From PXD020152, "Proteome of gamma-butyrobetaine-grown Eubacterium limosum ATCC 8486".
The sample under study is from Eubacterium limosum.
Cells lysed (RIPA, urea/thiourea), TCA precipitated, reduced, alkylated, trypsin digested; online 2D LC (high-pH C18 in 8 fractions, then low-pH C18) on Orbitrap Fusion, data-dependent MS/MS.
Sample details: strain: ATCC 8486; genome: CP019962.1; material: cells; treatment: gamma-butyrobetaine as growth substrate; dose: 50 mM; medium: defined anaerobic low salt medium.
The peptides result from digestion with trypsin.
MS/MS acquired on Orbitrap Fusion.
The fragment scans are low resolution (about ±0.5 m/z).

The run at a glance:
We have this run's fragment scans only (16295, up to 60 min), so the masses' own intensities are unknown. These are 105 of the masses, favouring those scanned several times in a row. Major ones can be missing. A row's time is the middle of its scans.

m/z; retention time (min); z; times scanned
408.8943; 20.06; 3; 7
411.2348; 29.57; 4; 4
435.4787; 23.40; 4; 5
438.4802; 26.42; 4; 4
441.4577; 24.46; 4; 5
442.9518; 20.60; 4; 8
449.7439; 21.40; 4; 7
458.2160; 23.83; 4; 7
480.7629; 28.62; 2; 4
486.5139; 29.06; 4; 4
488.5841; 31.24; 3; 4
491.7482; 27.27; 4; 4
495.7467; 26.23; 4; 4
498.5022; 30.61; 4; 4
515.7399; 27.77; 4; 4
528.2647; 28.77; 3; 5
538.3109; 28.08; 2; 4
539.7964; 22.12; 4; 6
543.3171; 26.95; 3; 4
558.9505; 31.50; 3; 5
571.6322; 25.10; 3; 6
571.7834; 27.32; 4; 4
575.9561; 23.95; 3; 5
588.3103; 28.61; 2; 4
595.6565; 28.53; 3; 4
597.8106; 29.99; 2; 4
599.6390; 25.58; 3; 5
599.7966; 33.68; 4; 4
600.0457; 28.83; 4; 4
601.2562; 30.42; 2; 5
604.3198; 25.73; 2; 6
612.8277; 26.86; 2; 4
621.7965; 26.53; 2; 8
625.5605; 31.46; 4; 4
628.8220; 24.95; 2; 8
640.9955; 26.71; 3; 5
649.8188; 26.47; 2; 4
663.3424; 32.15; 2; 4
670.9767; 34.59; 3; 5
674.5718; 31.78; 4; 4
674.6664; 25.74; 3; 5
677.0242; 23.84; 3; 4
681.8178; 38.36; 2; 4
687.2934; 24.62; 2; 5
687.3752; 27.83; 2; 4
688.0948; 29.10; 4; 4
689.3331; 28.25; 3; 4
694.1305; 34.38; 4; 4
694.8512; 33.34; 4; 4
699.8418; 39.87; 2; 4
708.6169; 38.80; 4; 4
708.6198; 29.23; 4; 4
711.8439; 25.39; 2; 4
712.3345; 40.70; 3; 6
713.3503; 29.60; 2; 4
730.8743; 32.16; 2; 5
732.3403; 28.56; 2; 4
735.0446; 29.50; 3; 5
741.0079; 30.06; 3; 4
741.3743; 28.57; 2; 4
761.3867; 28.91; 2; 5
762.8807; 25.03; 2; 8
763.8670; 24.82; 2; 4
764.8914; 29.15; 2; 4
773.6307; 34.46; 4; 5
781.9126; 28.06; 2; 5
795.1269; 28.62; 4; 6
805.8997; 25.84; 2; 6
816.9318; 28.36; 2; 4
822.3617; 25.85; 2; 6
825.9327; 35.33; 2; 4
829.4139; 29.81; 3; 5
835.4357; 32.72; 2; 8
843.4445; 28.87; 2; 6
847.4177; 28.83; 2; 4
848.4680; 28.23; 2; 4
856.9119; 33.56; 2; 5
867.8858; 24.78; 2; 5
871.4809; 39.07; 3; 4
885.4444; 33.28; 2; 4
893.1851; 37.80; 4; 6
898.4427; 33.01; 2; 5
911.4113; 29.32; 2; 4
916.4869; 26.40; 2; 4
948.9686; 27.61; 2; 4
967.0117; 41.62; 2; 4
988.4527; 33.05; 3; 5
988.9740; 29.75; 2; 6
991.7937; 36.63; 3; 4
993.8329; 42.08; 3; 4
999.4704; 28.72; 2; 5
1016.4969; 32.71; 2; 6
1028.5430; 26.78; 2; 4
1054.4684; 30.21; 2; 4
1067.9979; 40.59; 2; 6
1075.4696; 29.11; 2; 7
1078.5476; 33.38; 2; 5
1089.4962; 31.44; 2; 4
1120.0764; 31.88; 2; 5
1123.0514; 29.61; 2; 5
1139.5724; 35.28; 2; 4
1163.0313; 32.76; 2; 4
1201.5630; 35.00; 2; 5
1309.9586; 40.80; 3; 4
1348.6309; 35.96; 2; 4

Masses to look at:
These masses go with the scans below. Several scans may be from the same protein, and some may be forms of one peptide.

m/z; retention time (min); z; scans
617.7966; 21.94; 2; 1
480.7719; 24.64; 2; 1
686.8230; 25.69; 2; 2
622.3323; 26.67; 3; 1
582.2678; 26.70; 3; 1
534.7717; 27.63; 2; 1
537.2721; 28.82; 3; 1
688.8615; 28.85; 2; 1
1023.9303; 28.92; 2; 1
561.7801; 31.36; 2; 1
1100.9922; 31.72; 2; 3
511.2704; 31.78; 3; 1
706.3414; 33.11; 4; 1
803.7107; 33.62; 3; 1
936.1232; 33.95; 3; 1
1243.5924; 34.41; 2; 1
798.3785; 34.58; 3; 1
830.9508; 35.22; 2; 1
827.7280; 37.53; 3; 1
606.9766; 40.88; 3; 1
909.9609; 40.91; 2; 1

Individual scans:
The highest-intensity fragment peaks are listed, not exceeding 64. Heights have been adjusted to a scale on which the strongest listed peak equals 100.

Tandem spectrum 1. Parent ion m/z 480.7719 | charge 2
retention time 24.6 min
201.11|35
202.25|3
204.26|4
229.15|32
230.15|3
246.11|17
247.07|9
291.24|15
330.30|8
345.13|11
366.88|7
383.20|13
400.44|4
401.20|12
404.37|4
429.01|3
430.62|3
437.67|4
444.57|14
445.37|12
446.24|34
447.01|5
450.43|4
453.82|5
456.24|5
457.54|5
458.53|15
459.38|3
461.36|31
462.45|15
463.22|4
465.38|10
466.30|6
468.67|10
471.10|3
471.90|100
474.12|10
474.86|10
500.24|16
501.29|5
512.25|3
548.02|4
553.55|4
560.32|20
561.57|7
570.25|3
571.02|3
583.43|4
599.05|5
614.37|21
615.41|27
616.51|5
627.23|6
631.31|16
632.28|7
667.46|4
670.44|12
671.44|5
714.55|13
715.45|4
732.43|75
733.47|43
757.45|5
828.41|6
Ions assigned:
204.26,y2
291.24,y3
404.37,y4
461.36,y5
560.32,y6
631.31,y7
732.43,y8
229.15,b2
330.30,b3
401.20,b4
500.24,b5
670.44,b7
757.45,b8
614.37,y7-NH3
383.20,b4-H2O
201.11,a2
471.90,precursor-H2O++
501.29,b5 iso1
632.28,y7 iso1
671.44,b7 iso1
733.47,y8 iso1
Peptide: DITAVGISGK
Assignment confidence: very high
Protein: Acetylglutamate kinase (argB, A0AAC9W4K4)

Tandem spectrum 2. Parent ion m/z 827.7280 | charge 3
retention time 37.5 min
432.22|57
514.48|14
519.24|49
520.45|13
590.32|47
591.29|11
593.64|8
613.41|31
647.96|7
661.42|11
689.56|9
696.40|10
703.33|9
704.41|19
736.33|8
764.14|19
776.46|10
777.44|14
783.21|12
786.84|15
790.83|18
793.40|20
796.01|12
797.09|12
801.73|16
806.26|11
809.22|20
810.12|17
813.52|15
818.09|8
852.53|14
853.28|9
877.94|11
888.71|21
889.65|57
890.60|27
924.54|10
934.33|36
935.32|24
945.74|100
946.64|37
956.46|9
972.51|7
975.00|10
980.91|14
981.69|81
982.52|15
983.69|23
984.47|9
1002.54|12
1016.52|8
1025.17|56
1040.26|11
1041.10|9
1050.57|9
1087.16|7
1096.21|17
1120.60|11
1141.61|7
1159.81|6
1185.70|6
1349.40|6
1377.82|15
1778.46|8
Ions assigned:
432.22,y3
519.24,y4
590.32,y5
703.33,y6
852.53,y15++
934.33,y16++
983.69,y17++
1040.26,y18++
613.41,b6
776.46,b7
945.74,b17++
980.91,b18++
736.33,y13-H2O++
786.84,b14-H2O++ or y14-H2O++
796.01,y14++ or b14++
591.29,y5 iso1
Peptide: VDGELVYITEEQVDDALASC[Carbamidomethyl]PR via the M+2 peak
Assignment confidence: high
Protein: Trimethylamine methyltransferase family protein (PTZ04_13185, A0ABT5US42)

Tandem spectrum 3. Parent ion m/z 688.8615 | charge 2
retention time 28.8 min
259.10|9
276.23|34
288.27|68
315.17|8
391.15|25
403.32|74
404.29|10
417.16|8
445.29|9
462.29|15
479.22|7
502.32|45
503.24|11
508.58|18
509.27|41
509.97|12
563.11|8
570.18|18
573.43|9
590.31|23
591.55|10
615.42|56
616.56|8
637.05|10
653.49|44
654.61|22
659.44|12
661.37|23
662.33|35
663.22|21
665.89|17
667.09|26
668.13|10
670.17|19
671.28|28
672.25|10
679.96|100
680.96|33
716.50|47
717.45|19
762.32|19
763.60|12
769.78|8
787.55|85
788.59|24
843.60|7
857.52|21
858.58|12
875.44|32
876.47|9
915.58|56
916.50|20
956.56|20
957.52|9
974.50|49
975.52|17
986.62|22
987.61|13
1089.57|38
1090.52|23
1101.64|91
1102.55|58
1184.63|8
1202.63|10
Ions assigned:
288.27,y2
403.32,y3
502.32,y4
615.42,y5
716.50,y6
787.55,y7
915.58,y8
986.62,y9
1101.64,y10
276.23,b2
391.15,b3
462.29,b4
590.31,b5
661.37,b6
762.32,b7
875.44,b8
974.50,b9
1089.57,b10
1202.63,b11
259.10,b2-NH3
445.29,b4-NH3
857.52,b8-H2O
956.56,b9-H2O
1184.63,b11-H2O
679.96,precursor-H2O++
404.29,y3 iso1
503.24,y4 iso1
616.56,y5 iso1
717.45,y6 iso1
788.59,y7 iso1
858.58,b8-H2O iso1
876.47,b8 iso1
916.50,y8 iso1
975.52,b9 iso1
987.61,y9 iso1
1090.52,b10 iso1
1102.55,y10 iso1
Peptide: FQDAQATLVDIR
Assignment confidence: very high
Protein: Methyltransferase (B2M23_05575, A0AAC9QSS3)

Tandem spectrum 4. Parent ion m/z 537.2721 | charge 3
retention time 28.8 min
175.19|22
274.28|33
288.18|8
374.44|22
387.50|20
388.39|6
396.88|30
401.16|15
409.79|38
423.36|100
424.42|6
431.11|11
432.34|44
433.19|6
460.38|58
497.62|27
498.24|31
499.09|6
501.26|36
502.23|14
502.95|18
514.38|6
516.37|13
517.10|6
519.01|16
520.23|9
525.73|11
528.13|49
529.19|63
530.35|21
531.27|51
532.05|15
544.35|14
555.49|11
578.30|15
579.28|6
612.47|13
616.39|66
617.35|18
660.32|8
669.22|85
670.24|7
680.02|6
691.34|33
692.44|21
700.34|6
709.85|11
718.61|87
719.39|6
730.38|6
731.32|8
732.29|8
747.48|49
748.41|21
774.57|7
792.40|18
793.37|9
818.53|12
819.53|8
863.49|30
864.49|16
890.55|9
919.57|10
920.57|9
Ions assigned:
175.19,y1
274.28,y2
501.26,y4
616.39,y5
747.48,y6
374.44,y6++
818.53,y7
409.79,y7++
919.57,y8
460.38,y8++
517.10,y9++
578.30,b4
691.34,b5
792.40,b6
396.88,b6++
863.49,b7
432.34,b7++
555.49,b9++
612.47,b10++
669.22,b11++
718.61,b12++
730.38,y6-NH3
423.36,b7-H2O++
531.27,precursor-H2O+++
502.23,y4 iso1
579.28,b4 iso1
617.35,y5 iso1
748.41,y6 iso1
793.37,b6 iso1
819.53,y7 iso1
864.49,b7 iso1
Peptide: REEYITAMDNIVR
Assignment confidence: very high
Protein: Methyltransferase (B2M23_05575, A0AAC9QSS3)

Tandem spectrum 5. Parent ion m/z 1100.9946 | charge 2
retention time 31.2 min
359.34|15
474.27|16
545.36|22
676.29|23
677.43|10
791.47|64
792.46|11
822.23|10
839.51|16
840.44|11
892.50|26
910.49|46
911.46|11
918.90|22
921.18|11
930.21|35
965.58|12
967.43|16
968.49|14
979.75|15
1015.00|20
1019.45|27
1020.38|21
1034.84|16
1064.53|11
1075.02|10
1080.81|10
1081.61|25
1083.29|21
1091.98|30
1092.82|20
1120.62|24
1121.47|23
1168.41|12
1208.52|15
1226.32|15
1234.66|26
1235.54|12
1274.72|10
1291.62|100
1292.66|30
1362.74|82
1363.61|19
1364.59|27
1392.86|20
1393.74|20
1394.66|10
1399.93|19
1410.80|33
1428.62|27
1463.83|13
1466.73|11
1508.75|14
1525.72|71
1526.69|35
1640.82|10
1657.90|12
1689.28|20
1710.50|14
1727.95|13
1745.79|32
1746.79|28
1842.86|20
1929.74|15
Ions assigned:
359.34,y3
474.27,y4
545.36,y5
791.47,y7
1019.45,y9
1120.62,y10
1234.66,y11
1291.62,y12
1362.74,y13
1525.72,y14
1745.79,y16
930.21,y17++
979.75,y18++
1015.00,y19++
839.51,b8
910.49,b9
967.43,b10
1081.61,b11
1410.80,b14
1727.95,b17
1842.86,b18
1929.74,b19
892.50,b9-H2O
1064.53,b11-NH3
1393.74,b14-NH3
676.29,y6 or b7
1508.75,b15-NH3 or y14-NH3
1091.98,precursor-H2O++
792.46,y7 iso1
840.44,b8 iso1
911.46,b9 iso1
1020.38,y9 iso1
1235.54,y11 iso1
1292.66,y12 iso1
1363.61,y13 iso1
1394.66,b14-NH3 iso1
1526.69,y14 iso1
1746.79,y16 iso1
Peptide: DGAVLGYYAGNTDIDMADSPR
Assignment confidence: very high
Protein: Penicillin-binding protein 1A (PTZ04_04580, A0ABT5UKU9)

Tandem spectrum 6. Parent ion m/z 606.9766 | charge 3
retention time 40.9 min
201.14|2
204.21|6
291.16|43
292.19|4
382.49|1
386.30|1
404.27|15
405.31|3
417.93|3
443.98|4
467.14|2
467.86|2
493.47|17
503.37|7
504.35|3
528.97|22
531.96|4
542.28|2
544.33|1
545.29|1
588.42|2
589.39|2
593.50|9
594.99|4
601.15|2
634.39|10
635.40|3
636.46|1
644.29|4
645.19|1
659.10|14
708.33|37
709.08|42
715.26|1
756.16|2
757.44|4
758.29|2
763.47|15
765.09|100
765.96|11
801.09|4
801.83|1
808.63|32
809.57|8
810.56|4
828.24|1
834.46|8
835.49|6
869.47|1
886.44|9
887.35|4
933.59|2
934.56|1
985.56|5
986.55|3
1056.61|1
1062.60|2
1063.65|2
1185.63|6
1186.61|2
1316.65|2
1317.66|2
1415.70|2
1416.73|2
Ions assigned:
204.21,y2
291.16,y3
404.27,y4
503.37,y5
634.39,y6
763.47,y7
834.46,y8
417.93,y8++
933.59,y9
1062.60,y10
531.96,y10++
588.42,y11++
201.14,b2
545.29,b5
644.29,b6
757.44,b7
886.44,b8
443.98,b8++
985.56,b9
493.47,b9++
1056.61,b10
528.97,b10++
1185.63,b11
593.50,b11++
1316.65,b12
659.10,b12++
1415.70,b13
708.33,b13++
765.09,b14++
808.63,b15++
801.09,y15-H2O++
601.15,precursor-H2O+++
405.31,y4 iso1
504.35,y5 iso1
635.40,y6 iso1
645.19,b6 iso1
758.29,b7 iso1
887.35,b8 iso1
934.56,y9 iso1
986.55,b9 iso1
1186.61,b11 iso1
1317.66,b12 iso1
1416.73,b13 iso1
Peptide: VTNDDVIEVAEMVLSGK
Assignment confidence: very high
Protein: Acetylglutamate kinase (argB, A0AAC9W4K4)

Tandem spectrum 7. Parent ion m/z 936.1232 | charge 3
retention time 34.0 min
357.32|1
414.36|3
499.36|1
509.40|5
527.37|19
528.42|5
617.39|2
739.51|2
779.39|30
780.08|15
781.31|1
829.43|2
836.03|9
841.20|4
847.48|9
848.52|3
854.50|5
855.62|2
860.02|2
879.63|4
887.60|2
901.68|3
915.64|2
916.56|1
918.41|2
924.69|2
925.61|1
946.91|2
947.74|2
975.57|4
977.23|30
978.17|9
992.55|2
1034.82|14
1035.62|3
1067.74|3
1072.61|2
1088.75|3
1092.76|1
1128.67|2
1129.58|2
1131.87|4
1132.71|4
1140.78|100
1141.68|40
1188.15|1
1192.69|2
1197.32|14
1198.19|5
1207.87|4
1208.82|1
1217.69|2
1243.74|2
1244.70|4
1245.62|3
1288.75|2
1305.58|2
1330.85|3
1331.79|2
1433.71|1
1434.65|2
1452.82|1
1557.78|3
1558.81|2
Ions assigned:
847.48,y7
975.57,y8
1088.75,y9
1288.75,y11
977.23,y16++
1034.82,y17++
1140.78,y19++
1197.32,y20++
841.20,y21+++
879.63,y22+++
414.36,b4
527.37,b5
739.51,b7
854.50,b8
1207.87,b21++
1330.85,b23++
509.40,b5-H2O
528.42,b5 iso1
848.52,y7 iso1
855.62,b8 iso1
Peptide: AVDKIPDDPEQFYAEIKPELDMDK
Assignment confidence: very high
Protein: Methanol--corrinoid methyltransferase (B2M23_16850, A0AAC9QWL9)

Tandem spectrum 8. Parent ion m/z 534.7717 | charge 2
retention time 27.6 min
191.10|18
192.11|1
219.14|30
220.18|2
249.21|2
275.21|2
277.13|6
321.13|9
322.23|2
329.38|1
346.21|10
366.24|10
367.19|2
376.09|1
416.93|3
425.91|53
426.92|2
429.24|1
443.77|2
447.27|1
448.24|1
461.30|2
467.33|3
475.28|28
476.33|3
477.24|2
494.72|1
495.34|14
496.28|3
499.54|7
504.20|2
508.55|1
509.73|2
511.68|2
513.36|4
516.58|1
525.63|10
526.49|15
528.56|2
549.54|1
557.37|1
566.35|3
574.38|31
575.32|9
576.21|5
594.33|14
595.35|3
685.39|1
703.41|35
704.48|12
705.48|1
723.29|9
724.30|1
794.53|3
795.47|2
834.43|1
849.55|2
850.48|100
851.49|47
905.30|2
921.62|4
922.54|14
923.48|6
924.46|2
Ions assigned:
346.21,y3
475.28,y4
574.38,y5
703.41,y6
850.48,y7
425.91,y7++
921.62,y8
219.14,b2
366.24,b3
495.34,b4
594.33,b5
723.29,b6
794.53,b7
922.54,b8
416.93,y7-H2O++
905.30,b8-NH3
191.10,a2
467.33,a4
566.35,a5
525.63,precursor-H2O++
367.19,b3 iso1
476.33,y4 iso1
496.28,b4 iso1
575.32,y5 iso1
595.35,b5 iso1
704.48,y6 iso1
724.30,b6 iso1
795.47,b7 iso1
851.49,y7 iso1
923.48,b8 iso1
Peptide: FAFEVEAQK
Assignment confidence: very high
Protein: Aspartokinase (PTZ04_20275, A0ABT5UUG3)

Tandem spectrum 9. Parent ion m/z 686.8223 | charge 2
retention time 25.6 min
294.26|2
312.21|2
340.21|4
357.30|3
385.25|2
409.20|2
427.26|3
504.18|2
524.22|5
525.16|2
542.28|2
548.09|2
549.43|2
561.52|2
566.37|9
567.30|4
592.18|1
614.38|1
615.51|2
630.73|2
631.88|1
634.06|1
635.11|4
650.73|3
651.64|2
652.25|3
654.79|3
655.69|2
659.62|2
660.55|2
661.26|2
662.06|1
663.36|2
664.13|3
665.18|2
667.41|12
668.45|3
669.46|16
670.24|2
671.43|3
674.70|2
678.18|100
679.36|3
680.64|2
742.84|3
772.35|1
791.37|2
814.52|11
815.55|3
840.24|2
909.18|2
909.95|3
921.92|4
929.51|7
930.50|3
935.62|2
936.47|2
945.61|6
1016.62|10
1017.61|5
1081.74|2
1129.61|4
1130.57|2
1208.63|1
Ions assigned:
566.37,y4
667.41,y5
814.52,y6
929.51,y7
1016.62,y8
1129.61,y9
357.30,b3
385.25,y3-H2O
340.21,b3-NH3
427.26,b4-NH3
678.18,precursor-H2O++
567.30,y4 iso1
668.45,y5 iso1
815.55,y6 iso1
930.50,y7 iso1
1017.61,y8 iso1
1130.57,y9 iso1
Peptide: QDISDFTYQQK
Assignment confidence: very high
Protein: Penicillin-binding protein 1A (PTZ04_04580, A0ABT5UKU9)

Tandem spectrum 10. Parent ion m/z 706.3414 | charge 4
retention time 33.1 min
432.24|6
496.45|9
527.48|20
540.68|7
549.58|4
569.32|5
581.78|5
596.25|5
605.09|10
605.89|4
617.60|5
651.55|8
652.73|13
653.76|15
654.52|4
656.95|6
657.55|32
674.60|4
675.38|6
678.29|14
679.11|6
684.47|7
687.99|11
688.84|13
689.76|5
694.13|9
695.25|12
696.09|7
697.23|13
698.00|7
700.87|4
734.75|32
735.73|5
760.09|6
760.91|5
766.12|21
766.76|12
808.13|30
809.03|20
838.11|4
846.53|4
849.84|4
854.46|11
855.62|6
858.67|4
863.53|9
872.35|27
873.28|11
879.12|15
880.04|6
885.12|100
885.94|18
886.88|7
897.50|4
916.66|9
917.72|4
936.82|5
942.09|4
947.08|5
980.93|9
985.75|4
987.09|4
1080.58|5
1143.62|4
Compared with scan 7, this peptide measures about 15.99 Da heavier. Shared peaks include that scan's b5 and b8. Shifted by that mass, divided by the ion's charge: scan 7's y7 to 863.53, y22+++ to 885.12.
Ions assigned:
863.53,y7
496.45,y8++
734.75,y12++
808.13,y13++
872.35,y14++
885.12,y22+++
527.48,b5
854.46,b8
1080.58,b10
605.09,b11++
678.29,b12++
916.66,b16++
980.93,b17++
855.62,b8 iso1
Peptide: AVDKIPDDPEQFYAEIKPELDM[Oxidation]DK
Assignment confidence: very high
Protein: Methanol--corrinoid methyltransferase (B2M23_16850, A0AAC9QWL9)

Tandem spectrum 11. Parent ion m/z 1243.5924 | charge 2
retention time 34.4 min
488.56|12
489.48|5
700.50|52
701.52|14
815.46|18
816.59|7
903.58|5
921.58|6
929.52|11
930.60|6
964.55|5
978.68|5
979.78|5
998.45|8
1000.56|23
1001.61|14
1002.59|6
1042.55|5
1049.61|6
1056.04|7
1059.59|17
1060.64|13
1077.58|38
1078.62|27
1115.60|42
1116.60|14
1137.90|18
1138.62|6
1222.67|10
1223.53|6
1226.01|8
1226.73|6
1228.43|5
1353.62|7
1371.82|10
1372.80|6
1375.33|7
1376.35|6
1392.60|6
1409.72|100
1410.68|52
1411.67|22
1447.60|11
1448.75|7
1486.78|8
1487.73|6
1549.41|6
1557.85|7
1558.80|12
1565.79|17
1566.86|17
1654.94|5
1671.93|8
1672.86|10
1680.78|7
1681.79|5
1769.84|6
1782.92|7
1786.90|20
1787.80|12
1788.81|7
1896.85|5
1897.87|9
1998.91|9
Ions assigned:
488.56,y4
700.50,y6
815.46,y7
929.52,y8
1000.56,y9
1115.60,y10
1409.72,y12
1565.79,y14
1680.78,y15
1896.85,y17
1056.04,y19++
1137.90,y20++
921.58,b8
978.68,b9
1077.58,b10
1371.82,b12
1486.78,b13
1557.85,b14
1671.93,b15
1786.90,b16
1998.91,b18
1392.60,y12-NH3
903.58,b8-H2O
1059.59,b10-H2O
1222.67,b11-H2O
1353.62,b12-H2O
1654.94,b15-NH3
1769.84,b16-NH3
1049.61,a10
701.52,y6 iso1
816.59,y7 iso1
930.60,y8 iso1
1001.61,y9 iso1
1060.64,b10-H2O iso1
1078.62,b10 iso1
1116.60,y10 iso1
1223.53,b11-H2O iso1
1372.80,b12 iso1
1410.68,y12 iso1
1487.73,b13 iso1
1566.86,y14 iso1
1672.86,b15 iso1
1681.79,y15 iso1
1787.80,b16 iso1
Peptide: LVYLTDTDGVYMDANDPDSIIR
Assignment confidence: very high
Protein: Acetylglutamate kinase (argB, A0AAC9W4K4)

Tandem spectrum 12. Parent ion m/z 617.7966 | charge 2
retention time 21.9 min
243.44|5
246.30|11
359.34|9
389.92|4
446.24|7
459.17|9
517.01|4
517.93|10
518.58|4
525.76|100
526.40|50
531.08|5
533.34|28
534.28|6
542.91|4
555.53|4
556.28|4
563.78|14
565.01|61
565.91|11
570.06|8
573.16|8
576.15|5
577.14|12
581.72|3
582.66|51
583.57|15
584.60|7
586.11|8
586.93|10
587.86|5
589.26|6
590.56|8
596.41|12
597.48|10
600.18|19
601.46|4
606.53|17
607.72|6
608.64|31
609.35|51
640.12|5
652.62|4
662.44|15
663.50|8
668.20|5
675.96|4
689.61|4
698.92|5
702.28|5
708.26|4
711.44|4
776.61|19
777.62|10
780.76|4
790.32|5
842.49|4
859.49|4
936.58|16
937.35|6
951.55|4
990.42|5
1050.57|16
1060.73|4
Ions assigned:
246.30,y2
359.34,y3
446.24,y4
533.34,y5
662.44,y6
776.61,y7
936.58,y8
1050.57,y9
525.76,y9++
582.66,y10++
459.17,b4
702.28,b6
1060.73,b10
556.28,b5-NH3
859.49,b8-NH3
608.64,precursor-H2O++
534.28,y5 iso1
663.50,y6 iso1
777.62,y7 iso1
Peptide: ALNC[Carbamidomethyl]NESSLAR
Assignment confidence: very high
Protein: Methyltransferase (B2M23_05575, A0AAC9QSS3)

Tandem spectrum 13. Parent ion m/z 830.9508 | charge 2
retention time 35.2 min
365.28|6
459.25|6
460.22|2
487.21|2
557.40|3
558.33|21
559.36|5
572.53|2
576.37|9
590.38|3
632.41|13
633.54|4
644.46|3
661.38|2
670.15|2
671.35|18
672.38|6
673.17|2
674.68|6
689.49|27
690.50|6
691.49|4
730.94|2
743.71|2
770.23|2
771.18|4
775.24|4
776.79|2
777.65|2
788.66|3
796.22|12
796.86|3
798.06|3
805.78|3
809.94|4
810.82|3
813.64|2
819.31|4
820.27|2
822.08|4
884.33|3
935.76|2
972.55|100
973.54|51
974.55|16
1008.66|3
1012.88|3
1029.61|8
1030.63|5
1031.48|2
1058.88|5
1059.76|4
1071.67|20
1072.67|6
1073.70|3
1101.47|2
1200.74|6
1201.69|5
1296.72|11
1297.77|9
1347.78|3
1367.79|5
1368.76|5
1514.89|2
Ions assigned:
365.28,y3
632.41,y6
972.55,y9
1071.67,y10
1200.74,y11
1347.78,y12
730.94,y13++
590.38,b5
689.49,b6
1029.61,b9
1296.72,b12
1367.79,b13
1514.89,b14
671.35,b6-H2O
661.38,a6
822.08,precursor-H2O++
633.54,y6 iso1
690.50,b6 iso1
973.54,y9 iso1
1030.63,b9 iso1
1072.67,y10 iso1
1297.77,b12 iso1
1368.76,b13 iso1
Peptide: ISIFEVPDQPGIAFK
Assignment confidence: very high
Protein: Aspartokinase (PTZ04_20275, A0ABT5UUG3)

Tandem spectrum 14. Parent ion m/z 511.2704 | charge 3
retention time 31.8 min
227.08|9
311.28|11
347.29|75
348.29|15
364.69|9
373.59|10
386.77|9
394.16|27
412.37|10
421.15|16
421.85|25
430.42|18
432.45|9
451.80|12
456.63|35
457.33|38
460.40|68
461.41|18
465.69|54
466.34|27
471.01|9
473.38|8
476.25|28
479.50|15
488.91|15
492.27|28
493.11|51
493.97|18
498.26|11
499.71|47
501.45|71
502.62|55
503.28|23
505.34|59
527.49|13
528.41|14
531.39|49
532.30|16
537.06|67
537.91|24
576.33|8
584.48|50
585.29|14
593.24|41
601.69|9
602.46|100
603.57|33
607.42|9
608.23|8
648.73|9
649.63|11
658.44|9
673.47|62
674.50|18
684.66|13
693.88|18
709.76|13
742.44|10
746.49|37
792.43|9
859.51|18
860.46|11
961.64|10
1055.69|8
Ions assigned:
347.29,y3
460.40,y4
531.39,y5
602.46,y6
673.47,y7
394.16,y8++
709.76,y15++
576.33,b7
746.49,b9
859.51,b10
430.42,b10++
465.69,b11++
501.45,b12++
537.06,b13++
593.24,b14++
684.66,b16-H2O++
584.48,b14-H2O++ or y6-H2O
461.41,y4 iso1
532.30,y5 iso1
603.57,y6 iso1
674.50,y7 iso1
860.46,b10 iso1
Peptide: GGSDTSAVAIAAALEAK
Assignment confidence: very high
Protein: Aspartokinase (PTZ04_20275, A0ABT5UUG3)

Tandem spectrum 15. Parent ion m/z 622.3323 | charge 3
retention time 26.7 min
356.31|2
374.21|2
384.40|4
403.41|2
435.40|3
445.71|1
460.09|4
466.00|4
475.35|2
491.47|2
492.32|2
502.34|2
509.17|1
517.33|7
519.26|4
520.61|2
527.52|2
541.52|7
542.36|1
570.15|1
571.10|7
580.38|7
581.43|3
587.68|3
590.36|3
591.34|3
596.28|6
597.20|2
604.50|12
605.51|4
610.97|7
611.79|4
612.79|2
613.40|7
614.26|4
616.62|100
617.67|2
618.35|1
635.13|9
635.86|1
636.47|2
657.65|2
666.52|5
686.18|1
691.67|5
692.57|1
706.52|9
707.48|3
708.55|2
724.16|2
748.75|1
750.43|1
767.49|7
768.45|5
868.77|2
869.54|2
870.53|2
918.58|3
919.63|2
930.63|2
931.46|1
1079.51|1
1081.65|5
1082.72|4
Ions assigned:
517.33,y5
604.50,y6
767.49,y7
466.00,y8++
571.10,y10++
635.13,y11++
691.67,y12++
616.62,precursor-H2O+++
605.51,y6 iso1
Peptide: QPGSNIKPLYYSGAIEK
Assignment confidence: very high
Protein: Penicillin-binding protein 1A (PTZ04_04580, A0ABT5UKU9)

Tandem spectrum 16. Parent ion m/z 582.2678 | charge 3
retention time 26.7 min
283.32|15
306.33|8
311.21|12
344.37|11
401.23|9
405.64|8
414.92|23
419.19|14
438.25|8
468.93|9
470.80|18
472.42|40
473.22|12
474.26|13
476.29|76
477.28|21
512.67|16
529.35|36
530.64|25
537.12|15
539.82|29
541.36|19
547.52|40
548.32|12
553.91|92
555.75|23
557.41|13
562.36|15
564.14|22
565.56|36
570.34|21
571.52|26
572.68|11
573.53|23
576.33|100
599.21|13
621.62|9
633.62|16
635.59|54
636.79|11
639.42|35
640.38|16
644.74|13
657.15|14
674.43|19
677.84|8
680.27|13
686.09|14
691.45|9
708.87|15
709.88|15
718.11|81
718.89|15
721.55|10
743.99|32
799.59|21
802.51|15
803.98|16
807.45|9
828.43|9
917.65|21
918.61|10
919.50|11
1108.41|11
Ions assigned:
306.33,y2
419.19,y3
476.29,y4
639.42,y5
802.51,y6
917.65,y7
674.43,y11++
718.11,y12++
799.59,y13++
311.21,b2
828.43,b7
414.92,b7++
472.42,b8++
553.91,b9++
635.59,b10++
576.33,precursor-H2O+++
477.28,y4 iso1
640.38,y5 iso1
918.61,y7 iso1
Peptide: FYSHHGVDYYGIMR
Assignment confidence: very high
Protein: Penicillin-binding protein 1A (PTZ04_04580, A0ABT5UKU9)

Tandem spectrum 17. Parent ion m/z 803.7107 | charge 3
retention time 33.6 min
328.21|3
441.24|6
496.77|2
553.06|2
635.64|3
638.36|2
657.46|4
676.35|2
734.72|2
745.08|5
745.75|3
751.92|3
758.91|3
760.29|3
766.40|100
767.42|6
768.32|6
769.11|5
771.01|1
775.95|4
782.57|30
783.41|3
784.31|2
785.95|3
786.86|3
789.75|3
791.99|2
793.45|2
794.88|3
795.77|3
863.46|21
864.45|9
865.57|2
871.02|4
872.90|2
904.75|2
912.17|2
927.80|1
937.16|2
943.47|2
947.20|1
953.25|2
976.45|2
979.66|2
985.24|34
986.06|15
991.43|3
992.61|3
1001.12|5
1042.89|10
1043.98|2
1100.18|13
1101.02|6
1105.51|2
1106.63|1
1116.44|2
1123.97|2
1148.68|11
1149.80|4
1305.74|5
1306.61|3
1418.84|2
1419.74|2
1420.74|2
Ions assigned:
766.40,y6
863.46,y7
991.43,y8
985.24,y16++
1042.89,y17++
1100.18,y18++
1148.68,y19++
441.24,b4
1105.51,b9
1305.74,b11
943.47,b16++
1001.12,b17++
864.45,y7 iso1
1106.63,b9 iso1
1306.61,b11 iso1
Peptide: IPDDPEQFYAEIKPELDM[Oxidation]DK
Assignment confidence: very high
Protein: Methanol--corrinoid methyltransferase (B2M23_16850, A0AAC9QWL9)

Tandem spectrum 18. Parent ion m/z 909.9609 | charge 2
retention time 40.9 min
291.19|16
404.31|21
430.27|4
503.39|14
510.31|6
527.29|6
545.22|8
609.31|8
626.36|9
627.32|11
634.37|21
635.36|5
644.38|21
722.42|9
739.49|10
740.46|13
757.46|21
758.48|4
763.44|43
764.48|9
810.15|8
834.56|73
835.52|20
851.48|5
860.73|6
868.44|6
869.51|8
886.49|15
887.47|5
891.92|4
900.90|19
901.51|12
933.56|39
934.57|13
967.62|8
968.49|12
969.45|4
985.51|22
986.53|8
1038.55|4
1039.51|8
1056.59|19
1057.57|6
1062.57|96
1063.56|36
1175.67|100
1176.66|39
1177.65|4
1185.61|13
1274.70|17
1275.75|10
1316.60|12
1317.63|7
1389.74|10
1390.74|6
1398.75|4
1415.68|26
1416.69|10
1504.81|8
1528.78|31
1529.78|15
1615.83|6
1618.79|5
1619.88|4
Same neutral mass as scan 6, in a different charge state and at about the same time. Recurring here: scan 6's y3, y4, y5, y6, y7, y8, y9 and y10.
Ions assigned:
291.19,y3
404.31,y4
503.39,y5
634.37,y6
763.44,y7
834.56,y8
933.56,y9
1062.57,y10
1175.67,y11
1274.70,y12
1389.74,y13
1504.81,y14
1618.79,y15
810.15,y15++
860.73,y16++
430.27,b4
545.22,b5
644.38,b6
757.46,b7
886.49,b8
985.51,b9
1056.59,b10
1185.61,b11
1316.60,b12
1415.68,b13
1528.78,b14
1615.83,b15
851.48,y16-H2O++
527.29,b5-H2O
626.36,b6-H2O
627.32,b6-NH3
739.49,b7-H2O
740.46,b7-NH3
868.44,b8-H2O
869.51,b8-NH3
967.62,b9-H2O
968.49,b9-NH3
1038.55,b10-H2O
1039.51,b10-NH3
1398.75,b13-NH3
900.90,precursor-H2O++
635.36,y6 iso1
758.48,b7 iso1
764.48,y7 iso1
835.52,y8 iso1
887.47,b8 iso1
934.57,y9 iso1
969.45,b9-NH3 iso1
986.53,b9 iso1
1057.57,b10 iso1
1063.56,y10 iso1
1176.66,y11 iso1
1275.75,y12 iso1
1317.63,b12 iso1
1390.74,y13 iso1
1416.69,b13 iso1
1529.78,b14 iso1
1619.88,y15 iso1
Peptide: VTNDDVIEVAEMVLSGK
Assignment confidence: very high
Protein: Acetylglutamate kinase (argB, A0AAC9W4K4)

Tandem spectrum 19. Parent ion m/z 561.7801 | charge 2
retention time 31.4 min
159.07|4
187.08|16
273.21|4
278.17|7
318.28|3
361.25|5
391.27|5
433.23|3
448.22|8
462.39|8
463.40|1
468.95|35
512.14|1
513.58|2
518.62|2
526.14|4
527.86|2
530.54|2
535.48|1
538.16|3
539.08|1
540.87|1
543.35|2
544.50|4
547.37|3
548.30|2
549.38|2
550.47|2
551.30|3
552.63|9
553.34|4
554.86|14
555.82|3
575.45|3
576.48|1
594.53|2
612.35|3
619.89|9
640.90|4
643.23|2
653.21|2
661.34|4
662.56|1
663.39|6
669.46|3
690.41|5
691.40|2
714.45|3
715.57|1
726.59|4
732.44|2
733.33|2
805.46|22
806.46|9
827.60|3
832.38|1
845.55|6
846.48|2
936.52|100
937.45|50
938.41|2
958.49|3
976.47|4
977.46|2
Ions assigned:
278.17,y2
391.27,y3
462.39,y4
575.45,y5
690.41,y6
805.46,y7
936.52,y8
468.95,y8++
187.08,b2
318.28,b3
433.23,b4
661.34,b6
845.55,b8
976.47,b9
643.23,b6-H2O
714.45,b7-H2O
958.49,b9-H2O
159.07,a2
552.63,precursor-H2O++
463.40,y4 iso1
576.48,y5 iso1
691.40,y6 iso1
715.57,b7-H2O iso1
806.46,y7 iso1
846.48,b8 iso1
937.45,y8 iso1
977.46,b9 iso1
Peptide: SVMDDIALMK
Assignment confidence: very high
Protein: Acetylglutamate kinase (argB, A0AAC9W4K4)

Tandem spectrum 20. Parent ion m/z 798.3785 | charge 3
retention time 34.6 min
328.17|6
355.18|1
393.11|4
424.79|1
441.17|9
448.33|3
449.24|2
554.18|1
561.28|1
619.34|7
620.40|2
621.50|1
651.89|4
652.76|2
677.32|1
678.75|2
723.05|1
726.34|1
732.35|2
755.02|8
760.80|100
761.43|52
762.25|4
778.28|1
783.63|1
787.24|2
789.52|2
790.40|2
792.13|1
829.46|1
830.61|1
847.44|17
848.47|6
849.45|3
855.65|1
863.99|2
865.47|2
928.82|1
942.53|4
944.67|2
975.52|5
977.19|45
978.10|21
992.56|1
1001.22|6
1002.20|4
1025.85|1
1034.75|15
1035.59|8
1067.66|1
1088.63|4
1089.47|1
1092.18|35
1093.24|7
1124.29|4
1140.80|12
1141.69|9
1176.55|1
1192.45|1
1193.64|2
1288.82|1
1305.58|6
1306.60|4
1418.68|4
Compared with scan 17, this peptide measures about 16.00 Da lighter. Recurring here: scan 17's b4, b11 and b17++. Moved by the same mass, divided by the ion's charge: scan 17's y7 to 847.44, y8 to 975.52, y16++ to 977.19, y17++ to 1034.75, y18++ to 1092.18.
Ions assigned:
393.11,y3
847.44,y7
975.52,y8
1088.63,y9
863.99,y14++
619.34,y15+++
977.19,y16++
1034.75,y17++
1092.18,y18++
1140.80,y19++
760.80,y19+++
441.17,b4
942.53,b8
1176.55,b10
1305.58,b11
1418.68,b12
1001.22,b17++
1124.29,b19++
732.35,y6-H2O
848.47,y7 iso1
1089.47,y9 iso1
1306.60,b11 iso1
Peptide: IPDDPEQFYAEIKPELDMDK
Assignment confidence: very high
Protein: Methanol--corrinoid methyltransferase (B2M23_16850, A0AAC9QWL9)

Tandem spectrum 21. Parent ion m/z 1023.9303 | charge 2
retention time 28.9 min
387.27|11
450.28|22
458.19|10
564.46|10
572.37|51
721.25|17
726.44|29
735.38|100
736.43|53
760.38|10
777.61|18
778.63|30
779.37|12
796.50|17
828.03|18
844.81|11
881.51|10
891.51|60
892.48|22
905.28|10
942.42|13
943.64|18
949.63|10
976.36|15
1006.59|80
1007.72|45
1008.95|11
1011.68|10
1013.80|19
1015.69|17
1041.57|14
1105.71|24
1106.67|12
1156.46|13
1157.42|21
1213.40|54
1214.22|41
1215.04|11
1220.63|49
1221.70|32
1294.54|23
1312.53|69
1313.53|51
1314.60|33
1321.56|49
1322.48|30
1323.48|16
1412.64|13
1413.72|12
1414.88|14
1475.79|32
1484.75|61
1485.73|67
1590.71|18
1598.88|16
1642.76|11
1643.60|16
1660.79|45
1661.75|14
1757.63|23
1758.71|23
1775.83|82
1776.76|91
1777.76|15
Ions assigned:
387.27,y3
458.19,y4
572.37,y5
735.38,y6
891.51,y8
1006.59,y9
1105.71,y10
1220.63,y11
1321.56,y12
1484.75,y13
450.28,b3
726.44,b5
942.42,b7
1041.57,b8
1156.46,b9
1213.40,b10
1312.53,b11
1475.79,b12
1660.79,b14
1775.83,b15
1294.54,b11-H2O
1642.76,b14-H2O
1643.60,b14-NH3
1757.63,b15-H2O
736.43,y6 iso1
892.48,y8 iso1
1007.72,y9 iso1
1106.67,y10 iso1
1214.22,b10 iso1
1221.70,y11 iso1
1313.53,b11 iso1
1322.48,y12 iso1
1485.73,y13 iso1
1661.75,b14 iso1
1776.76,b15 iso1
Peptide: C[Carbamidomethyl]C[Carbamidomethyl]EIYTDVDGVYNADPR
Assignment confidence: very high
Protein: Aspartokinase (PTZ04_20275, A0ABT5UUG3)

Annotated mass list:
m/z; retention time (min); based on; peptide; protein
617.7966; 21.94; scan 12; ALNC[Carbamidomethyl]NESSLAR; Methyltransferase (A0AAC9QSS3)
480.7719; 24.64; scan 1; DITAVGISGK; argB
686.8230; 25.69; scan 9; QDISDFTYQQK; Penicillin-binding protein 1A (A0ABT5UKU9)
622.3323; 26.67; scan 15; QPGSNIKPLYYSGAIEK; Penicillin-binding protein 1A (A0ABT5UKU9)
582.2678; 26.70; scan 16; FYSHHGVDYYGIMR; Penicillin-binding protein 1A (A0ABT5UKU9)
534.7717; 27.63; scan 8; FAFEVEAQK; Aspartokinase (A0ABT5UUG3)
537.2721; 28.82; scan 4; REEYITAMDNIVR; Methyltransferase (A0AAC9QSS3)
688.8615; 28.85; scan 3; FQDAQATLVDIR; Methyltransferase (A0AAC9QSS3)
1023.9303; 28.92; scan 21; C[Carbamidomethyl]C[Carbamidomethyl]EIYTDVDGVYNADPR; Aspartokinase (A0ABT5UUG3)
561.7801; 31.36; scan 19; SVMDDIALMK; argB
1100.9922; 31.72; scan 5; DGAVLGYYAGNTDIDMADSPR; Penicillin-binding protein 1A (A0ABT5UKU9)
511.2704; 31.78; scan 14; GGSDTSAVAIAAALEAK; Aspartokinase (A0ABT5UUG3)
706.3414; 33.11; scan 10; AVDKIPDDPEQFYAEIKPELDM[Oxidation]DK; Methanol--corrinoid methyltransferase (A0AAC9QWL9)
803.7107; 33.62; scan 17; IPDDPEQFYAEIKPELDM[Oxidation]DK; Methanol--corrinoid methyltransferase (A0AAC9QWL9)
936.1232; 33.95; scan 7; AVDKIPDDPEQFYAEIKPELDMDK; Methanol--corrinoid methyltransferase (A0AAC9QWL9)
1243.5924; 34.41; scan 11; LVYLTDTDGVYMDANDPDSIIR; argB
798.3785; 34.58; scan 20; IPDDPEQFYAEIKPELDMDK; Methanol--corrinoid methyltransferase (A0AAC9QWL9)
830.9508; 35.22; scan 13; ISIFEVPDQPGIAFK; Aspartokinase (A0ABT5UUG3)
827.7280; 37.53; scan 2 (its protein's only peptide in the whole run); VDGELVYITEEQVDDALASC[Carbamidomethyl]PR via the M+2 peak; Trimethylamine methyltransferase family protein (A0ABT5US42) (rests on one peptide)
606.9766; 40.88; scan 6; VTNDDVIEVAEMVLSGK; argB
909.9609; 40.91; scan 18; VTNDDVIEVAEMVLSGK; argB

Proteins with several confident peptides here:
- Scans 1, 6, 11, 18 and 19: 4 peptides of Acetylglutamate kinase (argB, A0AAC9W4K4). These scans cover residues 50-59, 94-110, 123-132 and 207-228 of its 298 residues.
- Scans 3, 4 and 12: 3 peptides of Methyltransferase (B2M23_05575, A0AAC9QSS3). These scans cover residues 54-64, 143-155 and 193-204 of its 518 residues.
- Scans 5, 9, 15 and 16: 4 peptides of Penicillin-binding protein 1A (PTZ04_04580, A0ABT5UKU9). These scans cover residues 56-66, 111-124 and 380-417 of its 723 residues.
- Scans 7, 10, 17 and 20: 2 peptides of Methanol--corrinoid methyltransferase (B2M23_16850, A0AAC9QWL9). These scans cover residues 427-450 of its 460 residues.
- Scans 8, 13, 14 and 21: 4 peptides of Aspartokinase (PTZ04_20275, A0ABT5UUG3). These scans cover residues 152-185, 264-278 and 324-332 of its 402 residues.